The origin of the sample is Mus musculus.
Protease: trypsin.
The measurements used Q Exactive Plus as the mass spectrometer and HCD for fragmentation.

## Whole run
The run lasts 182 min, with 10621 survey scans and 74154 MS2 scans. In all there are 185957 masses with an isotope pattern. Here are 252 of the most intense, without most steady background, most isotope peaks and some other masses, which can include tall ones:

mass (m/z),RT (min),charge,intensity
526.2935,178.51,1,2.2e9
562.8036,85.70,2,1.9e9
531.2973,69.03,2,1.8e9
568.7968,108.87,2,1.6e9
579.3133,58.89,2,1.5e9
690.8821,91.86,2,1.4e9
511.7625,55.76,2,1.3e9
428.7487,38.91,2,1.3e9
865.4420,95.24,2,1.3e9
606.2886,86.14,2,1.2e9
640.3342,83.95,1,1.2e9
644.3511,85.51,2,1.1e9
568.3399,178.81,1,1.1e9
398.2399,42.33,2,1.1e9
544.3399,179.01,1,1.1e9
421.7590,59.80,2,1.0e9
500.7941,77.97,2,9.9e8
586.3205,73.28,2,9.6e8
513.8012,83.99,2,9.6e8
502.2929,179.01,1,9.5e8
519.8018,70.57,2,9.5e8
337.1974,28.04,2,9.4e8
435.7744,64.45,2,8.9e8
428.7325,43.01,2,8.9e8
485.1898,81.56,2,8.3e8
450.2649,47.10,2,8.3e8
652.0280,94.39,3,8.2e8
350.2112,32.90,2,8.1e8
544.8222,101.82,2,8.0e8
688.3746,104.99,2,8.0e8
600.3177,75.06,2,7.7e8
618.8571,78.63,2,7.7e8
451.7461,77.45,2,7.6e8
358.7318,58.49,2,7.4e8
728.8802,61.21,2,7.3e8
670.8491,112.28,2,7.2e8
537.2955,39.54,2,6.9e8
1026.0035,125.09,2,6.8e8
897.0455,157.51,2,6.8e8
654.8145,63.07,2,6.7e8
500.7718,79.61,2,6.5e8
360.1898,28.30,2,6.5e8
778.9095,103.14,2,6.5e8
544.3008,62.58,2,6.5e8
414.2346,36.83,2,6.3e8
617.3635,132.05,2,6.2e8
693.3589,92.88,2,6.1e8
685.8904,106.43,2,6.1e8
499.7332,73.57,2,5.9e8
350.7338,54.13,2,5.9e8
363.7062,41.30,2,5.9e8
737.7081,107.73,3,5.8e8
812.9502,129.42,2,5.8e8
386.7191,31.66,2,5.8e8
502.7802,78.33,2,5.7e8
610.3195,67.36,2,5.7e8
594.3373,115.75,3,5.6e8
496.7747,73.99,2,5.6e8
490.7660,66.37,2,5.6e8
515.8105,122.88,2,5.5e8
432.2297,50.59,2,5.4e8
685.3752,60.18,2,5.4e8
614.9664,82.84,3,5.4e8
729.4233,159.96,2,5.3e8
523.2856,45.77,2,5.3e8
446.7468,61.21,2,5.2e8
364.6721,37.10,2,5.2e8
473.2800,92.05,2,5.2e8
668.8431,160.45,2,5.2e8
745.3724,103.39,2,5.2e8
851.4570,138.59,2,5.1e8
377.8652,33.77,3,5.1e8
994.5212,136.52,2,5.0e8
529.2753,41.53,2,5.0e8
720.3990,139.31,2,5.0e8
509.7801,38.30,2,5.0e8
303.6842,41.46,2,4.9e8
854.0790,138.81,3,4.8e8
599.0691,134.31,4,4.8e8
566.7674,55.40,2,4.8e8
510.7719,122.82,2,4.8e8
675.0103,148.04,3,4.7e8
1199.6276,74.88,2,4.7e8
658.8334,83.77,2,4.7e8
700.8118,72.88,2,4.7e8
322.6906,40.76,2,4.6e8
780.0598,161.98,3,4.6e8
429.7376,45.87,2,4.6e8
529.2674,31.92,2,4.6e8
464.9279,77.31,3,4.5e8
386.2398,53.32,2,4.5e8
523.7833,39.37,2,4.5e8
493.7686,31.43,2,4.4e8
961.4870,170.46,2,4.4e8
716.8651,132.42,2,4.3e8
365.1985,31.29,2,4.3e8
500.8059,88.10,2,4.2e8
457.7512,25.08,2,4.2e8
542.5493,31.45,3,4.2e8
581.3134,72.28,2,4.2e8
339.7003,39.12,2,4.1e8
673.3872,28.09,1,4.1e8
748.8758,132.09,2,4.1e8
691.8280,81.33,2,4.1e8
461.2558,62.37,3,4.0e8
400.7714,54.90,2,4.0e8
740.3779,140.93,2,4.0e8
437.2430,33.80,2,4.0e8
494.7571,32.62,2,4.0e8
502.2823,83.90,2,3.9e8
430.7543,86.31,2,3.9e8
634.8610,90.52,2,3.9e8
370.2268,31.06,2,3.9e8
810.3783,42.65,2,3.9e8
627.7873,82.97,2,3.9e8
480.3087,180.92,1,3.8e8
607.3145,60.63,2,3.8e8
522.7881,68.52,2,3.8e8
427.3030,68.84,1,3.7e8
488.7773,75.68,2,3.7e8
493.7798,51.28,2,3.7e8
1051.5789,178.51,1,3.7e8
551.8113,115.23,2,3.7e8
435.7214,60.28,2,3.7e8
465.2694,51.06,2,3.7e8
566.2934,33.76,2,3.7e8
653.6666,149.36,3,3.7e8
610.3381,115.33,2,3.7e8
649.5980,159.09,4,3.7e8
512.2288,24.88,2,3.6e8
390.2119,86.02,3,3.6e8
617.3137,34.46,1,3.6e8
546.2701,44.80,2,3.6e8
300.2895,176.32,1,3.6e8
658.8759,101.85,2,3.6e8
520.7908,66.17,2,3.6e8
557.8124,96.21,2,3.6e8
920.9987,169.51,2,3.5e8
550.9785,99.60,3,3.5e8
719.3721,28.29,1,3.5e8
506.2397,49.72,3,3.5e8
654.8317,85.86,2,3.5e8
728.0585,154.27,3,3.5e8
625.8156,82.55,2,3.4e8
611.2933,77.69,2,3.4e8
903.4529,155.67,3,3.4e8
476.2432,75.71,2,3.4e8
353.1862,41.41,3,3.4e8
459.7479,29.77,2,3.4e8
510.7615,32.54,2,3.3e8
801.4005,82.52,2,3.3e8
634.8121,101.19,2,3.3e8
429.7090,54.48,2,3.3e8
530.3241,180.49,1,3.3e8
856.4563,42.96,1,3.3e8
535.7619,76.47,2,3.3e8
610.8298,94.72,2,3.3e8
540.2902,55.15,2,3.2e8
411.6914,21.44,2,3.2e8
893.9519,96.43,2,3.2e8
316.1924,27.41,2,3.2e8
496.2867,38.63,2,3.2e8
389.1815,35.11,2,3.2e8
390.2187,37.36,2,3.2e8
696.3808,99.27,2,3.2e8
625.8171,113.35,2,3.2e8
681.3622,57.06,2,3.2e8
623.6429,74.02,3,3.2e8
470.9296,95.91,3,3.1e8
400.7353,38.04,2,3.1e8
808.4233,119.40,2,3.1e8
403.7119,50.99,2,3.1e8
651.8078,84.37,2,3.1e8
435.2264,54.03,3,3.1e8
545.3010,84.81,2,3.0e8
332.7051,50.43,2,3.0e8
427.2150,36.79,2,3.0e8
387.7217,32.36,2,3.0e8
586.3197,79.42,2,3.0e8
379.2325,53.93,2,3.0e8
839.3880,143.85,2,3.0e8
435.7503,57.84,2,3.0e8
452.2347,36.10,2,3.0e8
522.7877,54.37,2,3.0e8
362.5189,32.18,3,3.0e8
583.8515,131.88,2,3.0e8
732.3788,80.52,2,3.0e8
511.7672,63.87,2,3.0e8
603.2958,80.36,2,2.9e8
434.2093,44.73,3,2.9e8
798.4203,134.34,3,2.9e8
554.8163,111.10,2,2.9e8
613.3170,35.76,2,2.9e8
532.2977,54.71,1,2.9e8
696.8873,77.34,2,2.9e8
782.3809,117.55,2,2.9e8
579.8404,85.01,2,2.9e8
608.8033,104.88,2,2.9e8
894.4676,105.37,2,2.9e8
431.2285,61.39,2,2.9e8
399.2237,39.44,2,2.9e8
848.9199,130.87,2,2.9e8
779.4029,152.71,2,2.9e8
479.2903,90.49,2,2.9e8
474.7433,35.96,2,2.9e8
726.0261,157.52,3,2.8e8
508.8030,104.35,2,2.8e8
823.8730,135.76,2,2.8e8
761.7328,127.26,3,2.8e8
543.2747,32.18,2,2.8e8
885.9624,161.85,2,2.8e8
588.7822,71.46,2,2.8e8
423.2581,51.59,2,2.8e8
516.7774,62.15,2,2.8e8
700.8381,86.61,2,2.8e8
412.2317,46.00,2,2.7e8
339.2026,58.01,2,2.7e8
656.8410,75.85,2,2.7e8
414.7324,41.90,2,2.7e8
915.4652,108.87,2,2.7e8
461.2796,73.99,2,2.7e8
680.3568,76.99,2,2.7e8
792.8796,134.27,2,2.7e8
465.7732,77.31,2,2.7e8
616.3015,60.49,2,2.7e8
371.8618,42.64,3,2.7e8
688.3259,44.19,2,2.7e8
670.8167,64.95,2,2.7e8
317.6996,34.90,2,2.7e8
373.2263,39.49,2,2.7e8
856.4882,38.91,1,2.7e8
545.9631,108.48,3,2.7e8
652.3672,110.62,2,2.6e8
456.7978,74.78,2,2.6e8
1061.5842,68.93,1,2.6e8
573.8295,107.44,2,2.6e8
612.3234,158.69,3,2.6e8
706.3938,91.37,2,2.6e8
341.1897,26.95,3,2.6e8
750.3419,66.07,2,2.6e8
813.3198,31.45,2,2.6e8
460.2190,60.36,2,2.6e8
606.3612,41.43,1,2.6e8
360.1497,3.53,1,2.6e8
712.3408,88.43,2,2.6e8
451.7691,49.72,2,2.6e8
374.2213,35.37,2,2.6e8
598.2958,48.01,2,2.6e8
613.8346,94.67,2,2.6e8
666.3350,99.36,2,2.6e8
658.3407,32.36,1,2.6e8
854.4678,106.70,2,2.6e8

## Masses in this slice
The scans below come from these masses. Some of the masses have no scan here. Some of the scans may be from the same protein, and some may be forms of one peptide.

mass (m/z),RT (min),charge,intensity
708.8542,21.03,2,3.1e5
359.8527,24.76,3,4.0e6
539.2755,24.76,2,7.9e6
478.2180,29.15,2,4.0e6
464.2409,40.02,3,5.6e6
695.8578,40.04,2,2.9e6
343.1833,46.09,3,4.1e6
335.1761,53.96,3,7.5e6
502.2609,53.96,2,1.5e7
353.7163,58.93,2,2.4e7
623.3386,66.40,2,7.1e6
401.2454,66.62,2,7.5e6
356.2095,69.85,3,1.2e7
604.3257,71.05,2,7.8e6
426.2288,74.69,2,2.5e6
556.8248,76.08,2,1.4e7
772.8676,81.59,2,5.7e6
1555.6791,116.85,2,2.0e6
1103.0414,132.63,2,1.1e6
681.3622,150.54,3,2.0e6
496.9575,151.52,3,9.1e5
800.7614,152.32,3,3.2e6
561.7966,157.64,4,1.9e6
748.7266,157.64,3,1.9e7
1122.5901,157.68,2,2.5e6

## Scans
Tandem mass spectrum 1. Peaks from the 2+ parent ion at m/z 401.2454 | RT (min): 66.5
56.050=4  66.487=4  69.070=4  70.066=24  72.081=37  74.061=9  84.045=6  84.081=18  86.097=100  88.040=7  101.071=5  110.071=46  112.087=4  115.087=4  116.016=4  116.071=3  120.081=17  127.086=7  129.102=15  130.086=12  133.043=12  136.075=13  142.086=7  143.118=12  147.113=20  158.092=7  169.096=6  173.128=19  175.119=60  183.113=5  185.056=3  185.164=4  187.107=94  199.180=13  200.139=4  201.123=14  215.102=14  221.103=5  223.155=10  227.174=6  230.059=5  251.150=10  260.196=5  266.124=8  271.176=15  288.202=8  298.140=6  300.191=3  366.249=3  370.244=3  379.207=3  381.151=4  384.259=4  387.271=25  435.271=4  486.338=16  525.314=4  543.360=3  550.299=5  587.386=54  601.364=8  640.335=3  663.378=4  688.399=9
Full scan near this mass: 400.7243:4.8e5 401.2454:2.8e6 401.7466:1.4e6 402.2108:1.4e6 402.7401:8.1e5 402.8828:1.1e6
Best match: LSAEILR
Match confidence: less likely, 30%
Source protein: Calcium-binding and coiled-coil domain-containing protein 1 (Calcoco1, Q8CGU1), if the peptide is right
Annotated peaks: 175.119: y(1) | 288.202: y(2) | 601.364: y(5) | 688.399: y(6) | 201.123: b(2) | 158.092: y(1)-NH3 | 271.176: y(2)-NH3 | 384.259: y(3)-NH3 | 183.113: b(2)-H2O | 173.128: a(2) | 84.045: imm. E-H2O | 86.097: imm. L/I | 112.087: imm. R-NH3

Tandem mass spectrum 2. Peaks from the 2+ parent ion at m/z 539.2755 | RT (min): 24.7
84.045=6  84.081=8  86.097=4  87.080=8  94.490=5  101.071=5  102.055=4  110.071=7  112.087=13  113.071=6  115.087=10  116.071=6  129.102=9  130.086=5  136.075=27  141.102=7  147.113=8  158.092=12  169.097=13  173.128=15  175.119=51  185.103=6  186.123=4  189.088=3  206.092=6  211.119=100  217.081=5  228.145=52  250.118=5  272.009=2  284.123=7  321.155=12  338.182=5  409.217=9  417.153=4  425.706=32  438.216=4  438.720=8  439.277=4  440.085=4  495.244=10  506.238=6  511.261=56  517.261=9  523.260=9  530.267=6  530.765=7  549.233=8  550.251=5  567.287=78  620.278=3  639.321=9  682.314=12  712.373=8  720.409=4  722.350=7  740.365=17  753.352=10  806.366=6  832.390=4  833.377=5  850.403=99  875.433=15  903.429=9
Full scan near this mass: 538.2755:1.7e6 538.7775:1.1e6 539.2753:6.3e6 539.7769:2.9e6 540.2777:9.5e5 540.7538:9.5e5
Best match: ARPADAGTYR
Match confidence: almost certain, 99%
Source protein: Immunoglobulin superfamily member 8 (Igsf8, Q8R366)
Annotated peaks: 175.119: y(1) | 338.182: y(2) | 567.287: y(5) | 682.314: y(6) | 753.352: y(7) | 850.403: y(8) | 425.706: y(8) 2+ | 228.145: b(2) | 511.261: b(5) | 639.321: b(7) | 740.365: b(8) | 903.429: b(9) | 158.092: y(1)-NH3 | 321.155: y(2)-NH3 | 832.390: y(8)-H2O | 833.377: y(8)-NH3 | 495.244: y(9)-NH3 2+ | 211.119: b(2)-NH3 | 722.350: b(8)-H2O | 712.373: a(8) | 875.433: a(9) | 530.267: precursor-H2O 2+ | 530.765: precursor-NH3 2+ | 141.102: PA-CO internal | 169.097: PA internal | 284.123: PAD internal | 112.087: imm. R-NH3 | 136.075: imm. Y

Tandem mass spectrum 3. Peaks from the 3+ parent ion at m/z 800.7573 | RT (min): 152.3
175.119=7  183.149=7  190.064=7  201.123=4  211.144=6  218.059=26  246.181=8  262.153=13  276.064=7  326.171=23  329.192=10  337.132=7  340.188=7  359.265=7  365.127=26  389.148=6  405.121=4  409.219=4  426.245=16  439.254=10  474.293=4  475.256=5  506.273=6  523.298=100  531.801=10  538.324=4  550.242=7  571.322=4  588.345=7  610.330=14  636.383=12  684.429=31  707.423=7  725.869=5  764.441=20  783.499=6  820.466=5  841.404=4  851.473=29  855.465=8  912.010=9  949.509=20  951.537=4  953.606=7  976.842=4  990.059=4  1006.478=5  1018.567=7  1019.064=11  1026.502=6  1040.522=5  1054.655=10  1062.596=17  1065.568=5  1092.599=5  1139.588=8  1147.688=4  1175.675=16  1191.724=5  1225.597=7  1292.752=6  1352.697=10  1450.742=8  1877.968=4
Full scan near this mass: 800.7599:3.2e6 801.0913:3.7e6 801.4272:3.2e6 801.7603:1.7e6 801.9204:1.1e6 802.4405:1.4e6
Best match: RIGPGEPLELLC[Carbamidomethyl]N[Deamidated]VSGALPPPGR
Match confidence: almost certain, 99%
Source protein: Immunoglobulin superfamily member 8 (Igsf8, Q8R366)
Annotated peaks: 175.119: y(1) | 329.192: y(3) | 426.245: y(4) | 523.298: y(5) | 262.153: y(5) 2+ | 636.383: y(6) | 707.423: y(7) | 764.441: y(8) | 851.473: y(9) | 1065.568: y(11) | 1225.597: y(12) | 610.330: b(6) | 820.466: b(8) | 949.509: b(9) | 475.256: b(9) 2+ | 1062.596: b(10) | 531.801: b(10) 2+ | 1175.675: b(11) | 588.345: b(11) 2+ | 1450.742: b(13) | 725.869: b(13) 2+ | 1877.968: b(18) | 409.219: y(4)-NH3 | 506.273: y(5)-NH3 | 1147.688: a(11) | 183.149: PL-CO internal | 211.144: PL internal | 276.064: C[Carbamidomethyl]N[Deamidated] internal | 340.188: EPL internal | 389.148: LC[Carbamidomethyl]N[Deamidated] internal

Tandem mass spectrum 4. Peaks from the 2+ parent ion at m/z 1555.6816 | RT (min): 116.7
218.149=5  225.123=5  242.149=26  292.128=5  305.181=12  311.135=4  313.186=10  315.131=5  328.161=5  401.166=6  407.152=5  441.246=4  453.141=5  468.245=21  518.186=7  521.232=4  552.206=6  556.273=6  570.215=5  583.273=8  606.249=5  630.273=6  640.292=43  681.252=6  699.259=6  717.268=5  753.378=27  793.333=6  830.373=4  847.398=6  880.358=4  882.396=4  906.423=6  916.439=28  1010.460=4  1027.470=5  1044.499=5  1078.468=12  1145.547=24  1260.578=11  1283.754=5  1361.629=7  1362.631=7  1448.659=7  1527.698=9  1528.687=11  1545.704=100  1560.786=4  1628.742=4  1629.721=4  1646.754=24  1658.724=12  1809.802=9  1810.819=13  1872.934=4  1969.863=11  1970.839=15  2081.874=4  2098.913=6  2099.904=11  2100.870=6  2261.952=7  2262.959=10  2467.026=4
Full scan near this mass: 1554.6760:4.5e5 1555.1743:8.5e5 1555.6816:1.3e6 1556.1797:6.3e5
Best match: LQAQDSGFYEC[Carbamidomethyl]YTPSTDTQYLGN[Deamidated]YSAK picked at isotope +2
Match confidence: highly likely, 90%
Source protein: Immunoglobulin superfamily member 8 (Igsf8, Q8R366)
Annotated peaks: 218.149: y(2) | 305.181: y(3) | 468.245: y(4) | 583.273: y(5) | 640.292: y(6) | 753.378: y(7) | 916.439: y(8) | 1044.499: y(9) | 1145.547: y(10) | 1260.578: y(11) | 1361.629: y(12) | 1448.659: y(13) | 1545.704: y(14) | 1646.754: y(15) | 1809.802: y(16) | 1969.863: y(17) | 2098.913: y(18) | 2261.952: y(19) | 242.149: b(2) | 313.186: b(3) | 441.246: b(4) | 556.273: b(5) | 847.398: b(8) | 1010.460: b(9) | 1027.470: y(9)-NH3 | 1527.698: y(14)-H2O | 1528.687: y(14)-NH3 | 1628.742: y(15)-H2O | 1629.721: y(15)-NH3 | 2081.874: y(18)-NH3 | 225.123: b(2)-NH3 | 830.373: b(8)-NH3 | 292.128: QY internal | 315.131: AQD internal | 328.161: QAQ internal | 401.166: PSTD internal | 453.141: YEC[Carbamidomethyl] internal | 630.273: PSTDTQ internal | 1362.631: y(12) 13C | 1810.819: y(16) 13C | 2099.904: y(18) 13C | 2262.959: y(19) 13C

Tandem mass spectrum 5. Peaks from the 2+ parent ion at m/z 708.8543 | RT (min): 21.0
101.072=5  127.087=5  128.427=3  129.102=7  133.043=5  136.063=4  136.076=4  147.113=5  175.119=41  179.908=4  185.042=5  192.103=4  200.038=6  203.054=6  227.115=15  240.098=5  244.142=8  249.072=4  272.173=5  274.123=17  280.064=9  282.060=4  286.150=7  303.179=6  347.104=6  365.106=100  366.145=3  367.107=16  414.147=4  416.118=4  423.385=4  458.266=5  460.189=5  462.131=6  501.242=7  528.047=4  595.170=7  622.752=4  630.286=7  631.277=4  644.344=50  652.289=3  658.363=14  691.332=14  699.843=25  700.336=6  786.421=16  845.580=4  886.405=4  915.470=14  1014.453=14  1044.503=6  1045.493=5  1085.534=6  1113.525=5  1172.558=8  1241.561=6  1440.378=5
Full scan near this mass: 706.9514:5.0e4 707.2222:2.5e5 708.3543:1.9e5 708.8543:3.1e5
Best match: SRQEEQGAQVQR picked at isotope +1
Match confidence: almost certain, 99%
Source protein: Calcium-binding and coiled-coil domain-containing protein 1 (Calcoco1, Q8CGU1)
Annotated peaks: 175.119: y(1) | 303.179: y(2) | 658.363: y(6) | 786.421: y(7) | 915.470: y(8) | 1044.503: y(9) | 1172.558: y(10) | 244.142: b(2) | 501.242: b(4) | 630.286: b(5) | 886.405: b(8) | 1014.453: b(9) | 1113.525: b(10) | 286.150: y(2)-NH3 | 227.115: b(2)-NH3 | 1085.534: a(10) | 699.843: precursor-NH3 2+ | 101.072: imm. Q

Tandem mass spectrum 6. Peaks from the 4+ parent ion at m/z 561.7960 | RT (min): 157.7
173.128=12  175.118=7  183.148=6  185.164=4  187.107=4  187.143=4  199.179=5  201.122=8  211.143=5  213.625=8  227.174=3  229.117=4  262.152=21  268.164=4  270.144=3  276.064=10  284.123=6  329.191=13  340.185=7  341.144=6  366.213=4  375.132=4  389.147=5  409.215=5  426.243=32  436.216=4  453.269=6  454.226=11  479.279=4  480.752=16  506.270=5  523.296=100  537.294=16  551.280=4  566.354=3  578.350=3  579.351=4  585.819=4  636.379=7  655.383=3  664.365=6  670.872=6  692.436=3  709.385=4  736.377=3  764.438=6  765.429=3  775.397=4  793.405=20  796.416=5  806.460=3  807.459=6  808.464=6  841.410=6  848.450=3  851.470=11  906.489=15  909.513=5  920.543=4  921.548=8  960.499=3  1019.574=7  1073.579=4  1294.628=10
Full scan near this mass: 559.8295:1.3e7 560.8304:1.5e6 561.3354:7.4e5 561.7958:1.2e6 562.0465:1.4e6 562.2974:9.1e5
Best match: IGPGEPLELLC[Carbamidomethyl]N[Deamidated]VSGALPPPGR
Match confidence: about even, 40%
Source protein: Immunoglobulin superfamily member 8 (Igsf8, Q8R366), if the peptide is right
Annotated peaks: 175.118: y(1) | 329.191: y(3) | 426.243: y(4) | 213.625: y(4) 2+ | 523.296: y(5) | 262.152: y(5) 2+ | 636.379: y(6) | 764.438: y(8) | 851.470: y(9) | 960.499: y(18) 2+ | 268.164: b(3) | 454.226: b(5) | 551.280: b(6) | 664.365: b(7) | 793.405: b(8) | 906.489: b(9) | 1019.574: b(10) | 1294.628: b(12) | 409.215: y(4)-NH3 | 506.270: y(5)-NH3 | 436.216: b(5)-H2O | 775.397: b(8)-H2O | 183.148: PL-CO internal | 187.107: VS internal | 199.179: LL-CO internal | 211.143: PL internal | 227.174: LL internal | 276.064: C[Carbamidomethyl]N[Deamidated] internal | 284.123: PGE internal | 340.185: EPL internal | 341.144: GPGE internal | 375.132: C[Carbamidomethyl]N[Deamidated]V internal | 389.147: LC[Carbamidomethyl]N[Deamidated] internal | 453.269: PLEL internal | 566.354: PLELL internal

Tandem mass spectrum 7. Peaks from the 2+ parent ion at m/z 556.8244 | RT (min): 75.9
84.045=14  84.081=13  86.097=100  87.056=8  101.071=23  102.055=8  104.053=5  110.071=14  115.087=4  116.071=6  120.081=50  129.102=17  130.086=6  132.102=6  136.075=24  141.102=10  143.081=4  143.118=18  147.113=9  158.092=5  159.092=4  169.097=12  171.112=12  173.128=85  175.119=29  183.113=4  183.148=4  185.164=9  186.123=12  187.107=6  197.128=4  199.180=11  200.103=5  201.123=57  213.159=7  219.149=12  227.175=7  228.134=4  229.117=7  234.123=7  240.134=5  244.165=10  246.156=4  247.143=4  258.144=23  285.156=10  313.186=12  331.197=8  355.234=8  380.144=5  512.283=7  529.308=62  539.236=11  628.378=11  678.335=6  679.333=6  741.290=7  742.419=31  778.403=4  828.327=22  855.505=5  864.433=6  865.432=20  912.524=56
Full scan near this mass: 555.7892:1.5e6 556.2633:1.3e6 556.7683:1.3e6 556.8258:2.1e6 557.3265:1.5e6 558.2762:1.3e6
Best match: SIAVNIKDPR
Match confidence: highly likely, 90%
Source protein: Succinyl-CoA:glutarate CoA-transferase (Sugct, Q7TNE1)
Annotated peaks: 175.119: y(1) | 628.378: y(5) | 742.419: y(6) | 912.524: y(8) | 201.123: b(2) | 158.092: y(1)-NH3 | 183.113: b(2)-H2O | 173.128: a(2) | 244.165: a(3) | 285.156: AVN internal | 84.081: imm. K-NH3 | 86.097: imm. L/I | 87.056: imm. N

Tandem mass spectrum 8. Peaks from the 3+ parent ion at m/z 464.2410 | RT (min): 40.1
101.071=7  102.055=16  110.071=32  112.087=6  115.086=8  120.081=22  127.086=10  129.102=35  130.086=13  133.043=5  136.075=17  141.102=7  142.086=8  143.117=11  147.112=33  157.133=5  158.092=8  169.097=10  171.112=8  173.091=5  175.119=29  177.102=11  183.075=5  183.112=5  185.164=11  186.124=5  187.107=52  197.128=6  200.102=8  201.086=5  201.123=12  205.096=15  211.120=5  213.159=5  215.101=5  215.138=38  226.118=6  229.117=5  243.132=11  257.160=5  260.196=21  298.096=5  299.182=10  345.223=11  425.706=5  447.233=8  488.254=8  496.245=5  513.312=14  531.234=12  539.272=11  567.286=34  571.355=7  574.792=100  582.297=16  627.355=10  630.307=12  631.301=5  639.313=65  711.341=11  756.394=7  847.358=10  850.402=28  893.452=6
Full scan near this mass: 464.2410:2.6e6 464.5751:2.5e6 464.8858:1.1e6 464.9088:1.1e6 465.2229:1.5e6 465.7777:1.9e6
Against scan 2, the neutral mass is about 313.16 Da heavier. Recurring here: that scan's y(1), y(5), y(8) and y(8) 2+.
Best match: LEAARPADAGTYR
Match confidence: almost certain, 99%
Source protein: Immunoglobulin superfamily member 8 (Igsf8, Q8R366)
Annotated peaks: 175.119: y(1) | 496.245: y(4) | 567.286: y(5) | 850.402: y(8) | 425.706: y(8) 2+ | 539.272: y(10) 2+ | 574.792: y(11) 2+ | 639.313: y(12) 2+ | 243.132: b(2) | 158.092: y(1)-NH3 | 630.307: y(12)-H2O 2+ | 215.138: a(2) | 299.182: AAR internal | 102.055: imm. E | 112.087: imm. R-NH3 | 136.075: imm. Y

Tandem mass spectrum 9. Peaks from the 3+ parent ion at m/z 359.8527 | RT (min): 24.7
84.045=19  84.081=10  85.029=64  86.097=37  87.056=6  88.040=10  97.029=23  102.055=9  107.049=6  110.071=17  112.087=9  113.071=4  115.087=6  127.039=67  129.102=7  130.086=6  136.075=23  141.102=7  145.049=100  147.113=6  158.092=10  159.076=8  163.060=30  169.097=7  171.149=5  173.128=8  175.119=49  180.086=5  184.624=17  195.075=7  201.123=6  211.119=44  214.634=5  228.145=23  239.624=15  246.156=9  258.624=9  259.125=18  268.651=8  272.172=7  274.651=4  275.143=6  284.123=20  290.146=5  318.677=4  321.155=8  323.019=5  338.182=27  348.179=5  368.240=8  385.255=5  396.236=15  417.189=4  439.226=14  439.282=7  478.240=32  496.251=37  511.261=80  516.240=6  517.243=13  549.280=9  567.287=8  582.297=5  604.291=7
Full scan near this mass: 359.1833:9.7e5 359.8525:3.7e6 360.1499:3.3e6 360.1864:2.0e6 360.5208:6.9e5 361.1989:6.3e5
The same neutral mass as scan 2, at another charge and at about the same time. Shared peaks include that scan's b(2), b(5), y(1), y(2) and y(5).
Best match: ARPADAGTYR
Match confidence: almost certain, 99%
Source protein: Immunoglobulin superfamily member 8 (Igsf8, Q8R366)
Annotated peaks: 175.119: y(1) | 338.182: y(2) | 439.226: y(3) | 496.251: y(4) | 567.287: y(5) | 228.145: b(2) | 396.236: b(4) | 511.261: b(5) | 582.297: b(6) | 158.092: y(1)-NH3 | 321.155: y(2)-NH3 | 478.240: y(4)-H2O | 239.624: y(4)-H2O 2+ | 549.280: y(5)-H2O | 275.143: y(5)-H2O 2+ | 417.189: y(8)-NH3 2+ | 211.119: b(2)-NH3 | 368.240: a(4) | 284.123: PAD internal | 88.040: imm. D | 112.087: imm. R-NH3 | 136.075: imm. Y

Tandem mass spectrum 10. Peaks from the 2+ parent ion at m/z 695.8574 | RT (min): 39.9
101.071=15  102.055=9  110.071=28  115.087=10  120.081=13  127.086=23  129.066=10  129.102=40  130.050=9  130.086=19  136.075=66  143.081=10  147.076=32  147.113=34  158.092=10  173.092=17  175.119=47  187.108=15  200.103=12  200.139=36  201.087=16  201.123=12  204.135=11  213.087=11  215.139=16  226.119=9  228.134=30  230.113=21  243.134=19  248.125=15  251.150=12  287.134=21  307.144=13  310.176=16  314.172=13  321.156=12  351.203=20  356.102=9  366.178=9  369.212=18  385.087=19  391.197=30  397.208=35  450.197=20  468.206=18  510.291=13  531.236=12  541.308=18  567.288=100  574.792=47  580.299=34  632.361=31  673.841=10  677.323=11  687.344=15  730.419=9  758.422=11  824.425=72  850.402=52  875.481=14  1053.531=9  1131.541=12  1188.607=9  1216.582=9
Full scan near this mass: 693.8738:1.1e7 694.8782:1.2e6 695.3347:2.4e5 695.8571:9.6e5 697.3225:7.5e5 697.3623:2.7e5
The same neutral mass as scan 8, in a different charge state and at about the same time. Shared peaks include that scan's b(2), y(1), y(5), y(8) and y(11) 2+.
Best match: LEAARPADAGTYR
Match confidence: almost certain, 99%
Source protein: Immunoglobulin superfamily member 8 (Igsf8, Q8R366)
Annotated peaks: 175.119: y(1) | 567.288: y(5) | 850.402: y(8) | 574.792: y(11) 2+ | 243.134: b(2) | 314.172: b(3) | 541.308: b(5) | 824.425: b(8) | 1053.531: b(11) | 158.092: y(1)-NH3 | 321.156: y(2)-NH3 | 215.139: a(2) | 687.344: precursor-NH3 2+ | 230.113: AGT internal | 102.055: imm. E | 136.075: imm. Y

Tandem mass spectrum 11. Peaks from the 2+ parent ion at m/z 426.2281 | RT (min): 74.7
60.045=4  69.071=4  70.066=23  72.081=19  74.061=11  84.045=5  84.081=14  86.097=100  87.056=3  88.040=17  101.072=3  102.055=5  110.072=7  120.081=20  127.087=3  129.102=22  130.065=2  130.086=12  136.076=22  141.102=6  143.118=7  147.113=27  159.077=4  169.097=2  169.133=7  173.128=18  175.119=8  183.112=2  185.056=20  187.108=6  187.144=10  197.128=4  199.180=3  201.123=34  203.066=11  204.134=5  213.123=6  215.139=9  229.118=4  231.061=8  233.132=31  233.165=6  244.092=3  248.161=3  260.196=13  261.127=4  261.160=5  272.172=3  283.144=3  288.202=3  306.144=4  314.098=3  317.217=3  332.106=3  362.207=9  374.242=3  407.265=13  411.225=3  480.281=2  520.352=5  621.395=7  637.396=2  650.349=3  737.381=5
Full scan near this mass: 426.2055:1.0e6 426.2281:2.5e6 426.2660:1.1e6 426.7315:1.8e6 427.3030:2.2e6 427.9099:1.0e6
Best match: DDTIFIK
Match confidence: highly likely, 85%
Source protein: TNF receptor-associated factor 3 (Traf3, Q60803) (or a close relative)
Annotated peaks: 147.113: y(1) | 260.196: y(2) | 407.265: y(3) | 520.352: y(4) | 621.395: y(5) | 231.061: b(2) | 332.106: b(3) | 129.102: y(1)-H2O | 130.086: y(1)-NH3 | 314.098: b(3)-H2O | 88.040: a(1) | 203.066: a(2) | 362.207: TIF internal | 374.242: IFI internal | 74.061: imm. T | 84.081: imm. K-NH3 | 86.097: imm. L/I | 120.081: imm. F

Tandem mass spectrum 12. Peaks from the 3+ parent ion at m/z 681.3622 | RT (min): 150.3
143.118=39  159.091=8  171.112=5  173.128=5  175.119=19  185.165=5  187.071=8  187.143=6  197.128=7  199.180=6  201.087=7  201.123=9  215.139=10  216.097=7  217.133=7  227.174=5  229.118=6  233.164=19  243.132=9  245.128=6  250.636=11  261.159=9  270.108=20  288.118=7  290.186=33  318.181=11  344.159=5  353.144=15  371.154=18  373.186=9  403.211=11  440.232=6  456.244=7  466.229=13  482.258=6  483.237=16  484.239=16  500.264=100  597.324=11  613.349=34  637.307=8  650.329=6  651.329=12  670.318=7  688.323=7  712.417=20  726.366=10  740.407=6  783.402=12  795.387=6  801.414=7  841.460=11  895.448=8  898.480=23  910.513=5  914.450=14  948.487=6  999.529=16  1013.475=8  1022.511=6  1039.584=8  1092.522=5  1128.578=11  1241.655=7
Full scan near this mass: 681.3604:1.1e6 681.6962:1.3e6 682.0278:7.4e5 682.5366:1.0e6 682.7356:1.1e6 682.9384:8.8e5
Best match: [Carbamidomethyl]-IFPGDTILETGEVIPPMR
Match confidence: highly likely, 85%
Source protein: NADH dehydrogenase [ubiquinone] 1 beta subcomplex subunit 6 (Ndufb6, Q3UIU2)
Annotated peaks: 175.119: y(1) | 403.211: y(3) | 500.264: y(4) | 250.636: y(4) 2+ | 613.349: y(5) | 712.417: y(6) | 841.460: y(7) | 898.480: y(8) | 999.529: y(9) | 1128.578: y(10) | 1241.655: y(11) | 171.112: b(1) | 318.181: b(2) | 688.323: b(6) | 801.414: b(7) | 483.237: y(4)-NH3 | 670.318: b(6)-H2O | 783.402: b(7)-H2O | 143.118: a(1) | 290.186: a(2) | 187.071: GE internal | 187.143: TI-CO internal | 197.128: TI-H2O internal | 199.180: IL-CO internal | 201.123: EV-CO internal | 215.139: TI internal | 217.133: FP-CO internal | 227.174: IL internal | 229.118: EV internal | 243.132: LE internal | 245.128: FP internal | 270.108: PGD internal | 288.118: ETG internal | 371.154: PGDT internal | 484.239: PGDTI internal | 597.324: PGDTIL internal

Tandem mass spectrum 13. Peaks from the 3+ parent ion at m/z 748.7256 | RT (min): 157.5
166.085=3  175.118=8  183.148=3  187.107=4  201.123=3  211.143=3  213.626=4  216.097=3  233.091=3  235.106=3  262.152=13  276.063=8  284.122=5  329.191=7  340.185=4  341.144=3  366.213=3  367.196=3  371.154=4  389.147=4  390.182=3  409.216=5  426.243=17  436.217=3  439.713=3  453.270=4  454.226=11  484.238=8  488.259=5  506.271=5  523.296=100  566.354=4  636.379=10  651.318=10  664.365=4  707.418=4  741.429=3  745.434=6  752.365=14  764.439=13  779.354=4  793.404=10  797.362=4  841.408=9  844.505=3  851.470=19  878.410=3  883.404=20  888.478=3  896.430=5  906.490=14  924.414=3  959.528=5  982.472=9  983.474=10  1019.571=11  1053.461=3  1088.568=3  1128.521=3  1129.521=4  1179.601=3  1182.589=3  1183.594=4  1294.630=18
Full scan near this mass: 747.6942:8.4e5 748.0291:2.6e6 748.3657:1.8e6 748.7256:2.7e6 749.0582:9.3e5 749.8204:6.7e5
Relative to scan 3, this peptide measures about 156.10 Da lighter. Shared peaks include scan 3's y(3), y(4), y(5), y(5) 2+, y(6), y(7), y(8) and y(9). Moved by the same mass: that scan's b(6) to 454.226 (b(5) here), b(8) to 664.365 (b(7) here), b(9) to 793.404 (b(8) here), b(10) to 906.490 (b(9) here), b(11) to 1019.571 (b(10) here).
Best match: IGPGEPLELLC[Carbamidomethyl]N[Deamidated]VSGALPPPGR
Match confidence: highly likely, 95%
Source protein: Immunoglobulin superfamily member 8 (Igsf8, Q8R366)
Annotated peaks: 175.118: y(1) | 329.191: y(3) | 426.243: y(4) | 213.626: y(4) 2+ | 523.296: y(5) | 262.152: y(5) 2+ | 636.379: y(6) | 707.418: y(7) | 764.439: y(8) | 851.470: y(9) | 454.226: b(5) | 664.365: b(7) | 793.404: b(8) | 906.490: b(9) | 1019.571: b(10) | 1179.601: b(11) | 1294.630: b(12) | 409.216: y(4)-NH3 | 506.271: y(5)-NH3 | 436.217: b(5)-H2O | 888.478: b(9)-H2O | 183.148: PL-CO internal | 187.107: VS internal | 211.143: PL internal | 216.097: SGA internal | 276.063: C[Carbamidomethyl]N[Deamidated] internal | 284.122: PGE internal | 340.185: EPL internal | 341.144: GPGE internal | 389.147: LC[Carbamidomethyl]N[Deamidated] internal | 453.270: PLEL internal | 566.354: PLELL internal

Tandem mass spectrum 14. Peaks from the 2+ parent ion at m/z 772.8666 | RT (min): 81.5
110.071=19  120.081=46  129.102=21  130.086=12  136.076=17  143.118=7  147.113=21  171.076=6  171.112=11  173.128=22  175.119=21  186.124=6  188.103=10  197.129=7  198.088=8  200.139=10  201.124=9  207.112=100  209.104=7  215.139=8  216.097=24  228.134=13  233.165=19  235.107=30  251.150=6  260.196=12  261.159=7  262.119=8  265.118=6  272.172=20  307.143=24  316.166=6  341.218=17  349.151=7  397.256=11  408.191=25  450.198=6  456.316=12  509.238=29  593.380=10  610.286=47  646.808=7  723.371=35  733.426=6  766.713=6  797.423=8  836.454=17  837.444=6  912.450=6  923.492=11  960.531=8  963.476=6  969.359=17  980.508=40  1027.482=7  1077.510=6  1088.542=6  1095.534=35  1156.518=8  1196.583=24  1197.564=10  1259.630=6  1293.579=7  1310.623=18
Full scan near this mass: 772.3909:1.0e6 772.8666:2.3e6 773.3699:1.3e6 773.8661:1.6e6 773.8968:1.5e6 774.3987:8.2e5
Best match: SFNTDGSLLTTTC[Carbamidomethyl]K
Match confidence: almost certain, 99%
Source protein: Coronin-2B (Coro2b, Q8BH44)
Annotated peaks: 147.113: y(1) | 307.143: y(2) | 408.191: y(3) | 509.238: y(4) | 610.286: y(5) | 723.371: y(6) | 836.454: y(7) | 923.492: y(8) | 980.508: y(9) | 1095.534: y(10) | 1196.583: y(11) | 1310.623: y(12) | 235.107: b(2) | 349.151: b(3) | 450.198: b(4) | 129.102: y(1)-H2O | 130.086: y(1)-NH3 | 963.476: y(9)-NH3 | 646.808: y(12)-H2O 2+ | 207.112: a(2) | 173.128: SL-CO internal | 188.103: NT-CO internal | 197.129: LT-H2O internal | 198.088: NT-H2O internal | 201.124: SL internal | 215.139: LT internal | 216.097: NT internal | 262.119: FN internal | 120.081: imm. F

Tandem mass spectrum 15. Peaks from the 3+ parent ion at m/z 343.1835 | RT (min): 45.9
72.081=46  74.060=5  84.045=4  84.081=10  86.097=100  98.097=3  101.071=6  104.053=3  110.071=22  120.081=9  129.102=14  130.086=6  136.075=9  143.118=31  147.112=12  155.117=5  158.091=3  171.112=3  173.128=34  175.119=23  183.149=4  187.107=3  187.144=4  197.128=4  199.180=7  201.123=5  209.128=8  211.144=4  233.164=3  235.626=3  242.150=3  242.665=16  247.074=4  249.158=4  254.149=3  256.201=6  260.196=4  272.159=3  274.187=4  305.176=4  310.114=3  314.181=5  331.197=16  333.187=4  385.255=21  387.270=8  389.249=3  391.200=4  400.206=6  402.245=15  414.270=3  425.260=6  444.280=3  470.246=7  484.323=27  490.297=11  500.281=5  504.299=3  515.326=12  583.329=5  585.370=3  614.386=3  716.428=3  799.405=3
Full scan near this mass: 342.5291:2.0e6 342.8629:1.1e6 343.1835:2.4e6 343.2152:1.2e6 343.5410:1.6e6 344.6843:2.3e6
Best match: VMDVIHSAR
Match confidence: highly likely, 95%
Source protein: CDP-diacylglycerol--glycerol-3-phosphate 3-phosphatidyltransferase, mitochondrial (Pgs1, Q8BHF7)
Annotated peaks: 175.119: y(1) | 333.187: y(3) | 470.246: y(4) | 235.626: y(4) 2+ | 583.329: y(5) | 158.091: y(1)-NH3 | 72.081: imm. V | 86.097: imm. L/I | 104.053: imm. M | 110.071: imm. H

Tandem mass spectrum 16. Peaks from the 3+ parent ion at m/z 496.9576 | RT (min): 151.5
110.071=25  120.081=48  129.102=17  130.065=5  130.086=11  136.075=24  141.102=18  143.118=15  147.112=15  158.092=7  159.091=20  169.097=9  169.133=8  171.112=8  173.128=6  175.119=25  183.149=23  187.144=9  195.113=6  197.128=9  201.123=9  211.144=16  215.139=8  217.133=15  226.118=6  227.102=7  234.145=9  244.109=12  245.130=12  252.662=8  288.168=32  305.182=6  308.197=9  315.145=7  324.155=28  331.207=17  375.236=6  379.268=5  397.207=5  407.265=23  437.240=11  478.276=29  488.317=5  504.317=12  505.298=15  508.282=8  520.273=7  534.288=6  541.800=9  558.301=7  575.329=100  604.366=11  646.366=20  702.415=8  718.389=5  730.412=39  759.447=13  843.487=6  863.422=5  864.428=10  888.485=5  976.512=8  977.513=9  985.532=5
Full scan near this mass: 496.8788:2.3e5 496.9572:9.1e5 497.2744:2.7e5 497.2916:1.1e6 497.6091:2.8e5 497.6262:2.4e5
Best match: PLPVPPELAPFVGR
Match confidence: almost certain, 99%
Source protein: BAR/IMD domain-containing adapter protein 2 (Baiap2, Q8BKX1)
Annotated peaks: 175.119: y(1) | 331.207: y(3) | 478.276: y(4) | 575.329: y(5) | 288.168: y(5) 2+ | 646.366: y(6) | 759.447: y(7) | 888.485: y(8) | 541.800: y(10) 2+ | 211.144: b(2) | 308.197: b(3) | 407.265: b(4) | 504.317: b(5) | 730.412: b(7) | 158.092: y(1)-NH3 | 558.301: y(5)-NH3 | 183.149: a(2) | 379.268: a(4) | 702.415: a(7) | 141.102: AP-CO internal | 169.097: AP internal | 169.133: PV-CO internal | 195.113: PP internal | 197.128: PV internal | 217.133: PF-CO internal | 227.102: PE internal | 245.130: PF internal | 324.155: PPE internal | 437.240: PPEL internal | 520.273: PVPPE internal | 120.081: imm. F

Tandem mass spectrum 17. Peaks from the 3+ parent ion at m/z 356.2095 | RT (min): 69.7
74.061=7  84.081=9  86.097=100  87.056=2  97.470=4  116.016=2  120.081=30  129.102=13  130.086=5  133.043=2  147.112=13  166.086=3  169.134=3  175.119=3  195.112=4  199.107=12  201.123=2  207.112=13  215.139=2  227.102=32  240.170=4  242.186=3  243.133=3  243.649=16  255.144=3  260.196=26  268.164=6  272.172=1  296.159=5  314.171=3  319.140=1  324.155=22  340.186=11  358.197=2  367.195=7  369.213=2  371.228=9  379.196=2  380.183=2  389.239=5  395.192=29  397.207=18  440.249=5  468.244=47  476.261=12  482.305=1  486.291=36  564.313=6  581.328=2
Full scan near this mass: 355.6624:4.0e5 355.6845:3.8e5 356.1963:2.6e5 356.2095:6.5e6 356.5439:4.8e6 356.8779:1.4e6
Best match: VTTALSSFLK
Match confidence: less likely, 30%
Source protein: Interferon-induced very large GTPase 1 (Gvin1, Q80SU7), if the peptide is right
Annotated peaks: 147.112: y(1) | 74.061: y(1) 2+ | 260.196: y(2) | 581.328: y(5) | 201.123: b(2) | 486.291: b(5) | 129.102: y(1)-H2O | 130.086: y(1)-NH3 | 242.186: y(2)-H2O | 84.081: imm. K-NH3 | 86.097: imm. L/I | 120.081: imm. F

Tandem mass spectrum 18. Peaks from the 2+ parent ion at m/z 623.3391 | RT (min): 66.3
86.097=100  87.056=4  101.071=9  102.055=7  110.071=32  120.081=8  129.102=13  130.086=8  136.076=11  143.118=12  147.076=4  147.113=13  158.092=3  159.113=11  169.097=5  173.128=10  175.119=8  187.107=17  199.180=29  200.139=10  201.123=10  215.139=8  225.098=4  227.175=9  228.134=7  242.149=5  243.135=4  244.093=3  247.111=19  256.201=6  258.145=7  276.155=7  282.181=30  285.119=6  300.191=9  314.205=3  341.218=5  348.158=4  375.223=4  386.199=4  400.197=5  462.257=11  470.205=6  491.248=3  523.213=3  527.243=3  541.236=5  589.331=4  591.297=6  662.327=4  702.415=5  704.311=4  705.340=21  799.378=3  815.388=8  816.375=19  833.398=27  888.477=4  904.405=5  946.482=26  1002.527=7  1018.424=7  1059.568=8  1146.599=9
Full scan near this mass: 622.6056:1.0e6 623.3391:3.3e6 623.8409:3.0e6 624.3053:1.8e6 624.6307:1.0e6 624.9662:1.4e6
Best match: VSLLQNESVEK
Match confidence: almost certain, 99%
Source protein: TNF receptor-associated factor 3 (Traf3, Q60803)
Annotated peaks: 147.113: y(1) | 276.155: y(2) | 375.223: y(3) | 462.257: y(4) | 591.297: y(5) | 705.340: y(6) | 833.398: y(7) | 946.482: y(8) | 1059.568: y(9) | 1146.599: y(10) | 187.107: b(2) | 300.191: b(3) | 129.102: y(1)-H2O | 130.086: y(1)-NH3 | 258.145: y(2)-H2O | 815.388: y(7)-H2O | 816.375: y(7)-NH3 | 169.097: b(2)-H2O | 282.181: b(3)-H2O | 159.113: a(2) | 173.128: SL-CO internal | 199.180: LL-CO internal | 201.123: SL internal | 227.175: LL internal | 242.149: LQ internal | 244.093: NE internal | 314.205: SLL internal | 86.097: imm. L/I | 87.056: imm. N | 101.071: imm. Q | 102.055: imm. E

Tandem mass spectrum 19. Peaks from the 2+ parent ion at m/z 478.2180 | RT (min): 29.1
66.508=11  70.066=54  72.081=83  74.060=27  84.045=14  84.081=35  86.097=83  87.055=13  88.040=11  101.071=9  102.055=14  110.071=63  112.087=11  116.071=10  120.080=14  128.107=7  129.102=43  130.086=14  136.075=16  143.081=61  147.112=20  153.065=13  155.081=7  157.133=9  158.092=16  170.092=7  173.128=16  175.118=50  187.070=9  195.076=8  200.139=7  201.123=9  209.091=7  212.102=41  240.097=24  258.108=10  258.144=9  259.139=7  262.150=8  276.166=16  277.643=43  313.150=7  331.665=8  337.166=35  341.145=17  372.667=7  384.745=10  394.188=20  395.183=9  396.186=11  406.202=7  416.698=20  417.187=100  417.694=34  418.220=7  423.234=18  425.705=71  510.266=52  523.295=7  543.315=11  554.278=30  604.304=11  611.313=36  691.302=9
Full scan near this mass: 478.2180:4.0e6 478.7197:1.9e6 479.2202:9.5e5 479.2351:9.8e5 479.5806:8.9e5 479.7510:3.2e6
Best match: no reliable match

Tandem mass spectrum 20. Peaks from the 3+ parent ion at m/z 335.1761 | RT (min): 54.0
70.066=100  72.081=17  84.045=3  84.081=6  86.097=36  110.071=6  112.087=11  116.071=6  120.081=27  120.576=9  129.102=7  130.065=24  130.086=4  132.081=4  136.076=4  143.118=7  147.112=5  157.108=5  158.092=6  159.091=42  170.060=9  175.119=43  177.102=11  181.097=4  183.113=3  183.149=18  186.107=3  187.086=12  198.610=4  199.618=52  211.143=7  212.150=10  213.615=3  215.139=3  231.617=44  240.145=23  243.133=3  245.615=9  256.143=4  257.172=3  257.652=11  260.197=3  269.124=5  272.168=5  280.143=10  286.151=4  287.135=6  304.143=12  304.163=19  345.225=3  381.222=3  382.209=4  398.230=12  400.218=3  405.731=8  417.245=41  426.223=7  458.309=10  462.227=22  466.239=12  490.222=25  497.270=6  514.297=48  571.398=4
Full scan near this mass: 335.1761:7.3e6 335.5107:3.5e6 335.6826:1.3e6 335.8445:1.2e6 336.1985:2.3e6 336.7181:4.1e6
Best match: RM[Oxidation]WPLER
Match confidence: almost certain, 99%
Source protein: NADH dehydrogenase [ubiquinone] 1 beta subcomplex subunit 6 (Ndufb6, Q3UIU2)
Annotated peaks: 175.119: y(1) | 304.163: y(2) | 417.245: y(3) | 514.297: y(4) | 257.652: y(4) 2+ | 304.143: b(2) | 490.222: b(3) | 245.615: b(3) 2+ | 157.108: y(1)-H2O | 158.092: y(1)-NH3 | 286.151: y(2)-H2O | 287.135: y(2)-NH3 | 400.218: y(3)-NH3 | 497.270: y(4)-NH3 | 240.145: b(2)-CH4SO | 426.223: b(3)-CH4SO | 462.227: a(3) | 183.149: PL-CO internal | 211.143: PL internal | 215.139: LE-CO internal | 243.133: LE internal | 70.066: imm. P | 84.045: imm. E-H2O | 86.097: imm. L/I | 112.087: imm. R-NH3 | 159.091: imm. W

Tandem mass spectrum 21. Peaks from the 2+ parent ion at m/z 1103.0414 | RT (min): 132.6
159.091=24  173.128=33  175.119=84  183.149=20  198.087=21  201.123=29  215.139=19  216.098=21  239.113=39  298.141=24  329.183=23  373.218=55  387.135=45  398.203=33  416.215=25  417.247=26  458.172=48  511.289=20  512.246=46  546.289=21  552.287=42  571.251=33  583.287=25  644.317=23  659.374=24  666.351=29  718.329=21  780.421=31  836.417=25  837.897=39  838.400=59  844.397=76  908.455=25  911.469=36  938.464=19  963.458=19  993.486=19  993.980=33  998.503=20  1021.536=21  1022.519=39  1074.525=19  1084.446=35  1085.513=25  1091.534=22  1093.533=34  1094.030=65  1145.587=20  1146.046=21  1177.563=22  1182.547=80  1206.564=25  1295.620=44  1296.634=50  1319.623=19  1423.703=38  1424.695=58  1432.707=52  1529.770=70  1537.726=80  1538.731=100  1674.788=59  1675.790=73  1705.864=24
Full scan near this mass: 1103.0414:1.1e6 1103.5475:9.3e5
Best match: SIQSLHNQIC[Carbamidomethyl]SFEIEIER picked at isotope +2
Match confidence: almost certain, 99%
Source protein: TNF receptor-associated factor 3 (Traf3, Q60803)
Annotated peaks: 175.119: y(1) | 417.247: y(3) | 546.289: y(4) | 659.374: y(5) | 1022.519: y(8) | 1182.547: y(9) | 1295.620: y(10) | 1423.703: y(11) | 1537.726: y(12) | 1674.788: y(13) | 837.897: y(13) 2+ | 201.123: b(2) | 329.183: b(3) | 416.215: b(4) | 666.351: b(6) | 908.455: b(8) | 1021.536: b(9) | 993.486: y(16)-NH3 2+ | 398.203: b(4)-H2O | 511.289: b(5)-H2O | 173.128: a(2) | 1093.533: precursor-NH3 2+ | 838.400: y(13) 2+ 13C | 993.980: y(16)-NH3 2+ 13C | 1094.030: precursor-NH3 2+ 13C | 1296.634: y(10) 13C | 1424.695: y(11) 13C | 1538.731: y(12) 13C | 1675.790: y(13) 13C

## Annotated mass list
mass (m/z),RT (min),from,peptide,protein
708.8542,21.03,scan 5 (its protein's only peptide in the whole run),SRQEEQGAQVQR picked at isotope +1,Calcoco1 (rests on one peptide)
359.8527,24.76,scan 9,ARPADAGTYR,Igsf8
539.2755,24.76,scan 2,ARPADAGTYR,Igsf8
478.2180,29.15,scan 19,unknown,-
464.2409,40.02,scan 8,LEAARPADAGTYR,Igsf8
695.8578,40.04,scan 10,LEAARPADAGTYR,Igsf8
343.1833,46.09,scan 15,VMDVIHSAR,Pgs1
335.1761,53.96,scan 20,RM[Oxidation]WPLER,Ndufb6
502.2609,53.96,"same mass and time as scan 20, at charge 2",RM[Oxidation]WPLER,Ndufb6
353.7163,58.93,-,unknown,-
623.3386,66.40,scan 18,VSLLQNESVEK,Traf3
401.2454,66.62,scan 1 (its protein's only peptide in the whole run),LSAEILR (only a guess),"Calcoco1, if the peptide is right (rests on one peptide)"
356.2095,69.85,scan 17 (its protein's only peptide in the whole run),VTTALSSFLK (only a guess),"Gvin1, if the peptide is right (rests on one peptide)"
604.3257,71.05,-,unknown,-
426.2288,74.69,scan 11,DDTIFIK,Traf3 (or a close relative)
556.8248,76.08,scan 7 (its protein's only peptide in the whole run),SIAVNIKDPR,Sugct (rests on one peptide)
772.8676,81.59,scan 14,SFNTDGSLLTTTC[Carbamidomethyl]K,Coro2b
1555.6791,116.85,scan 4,LQAQDSGFYEC[Carbamidomethyl]YTPSTDTQYLGN[Deamidated]YSAK picked at isotope +2,Igsf8
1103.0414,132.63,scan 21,SIQSLHNQIC[Carbamidomethyl]SFEIEIER picked at isotope +2,Traf3
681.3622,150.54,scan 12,[Carbamidomethyl]-IFPGDTILETGEVIPPMR,Ndufb6
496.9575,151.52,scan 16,PLPVPPELAPFVGR,Baiap2
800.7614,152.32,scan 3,RIGPGEPLELLC[Carbamidomethyl]N[Deamidated]VSGALPPPGR,Igsf8
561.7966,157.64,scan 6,IGPGEPLELLC[Carbamidomethyl]N[Deamidated]VSGALPPPGR (only a guess),"Igsf8, if the peptide is right"
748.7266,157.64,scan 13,IGPGEPLELLC[Carbamidomethyl]N[Deamidated]VSGALPPPGR,Igsf8
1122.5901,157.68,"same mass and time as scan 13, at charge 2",IGPGEPLELLC[Carbamidomethyl]N[Deamidated]VSGALPPPGR,Igsf8

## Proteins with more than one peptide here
- Scans 2, 3, 4, 8, 9, 10 and 13: 5 peptides of Immunoglobulin superfamily member 8 (Igsf8, Q8R366). These scans cover residues 115-141, 313-335 and 391-403 of its 611 residues. Scan 6 may belong here too.
- Scans 11, 18 and 21: 3 peptides of TNF receptor-associated factor 3 (Traf3, Q60803). These scans cover residues 273-283, 286-303 and 550-556 of its 567 residues. 1 of the peptides could also come from a close relative.
- Scans 12 and 20: 2 peptides of NADH dehydrogenase [ubiquinone] 1 beta subcomplex subunit 6 (Ndufb6, Q3UIU2). These scans cover residues 39-45 and 104-121 of its 128 residues.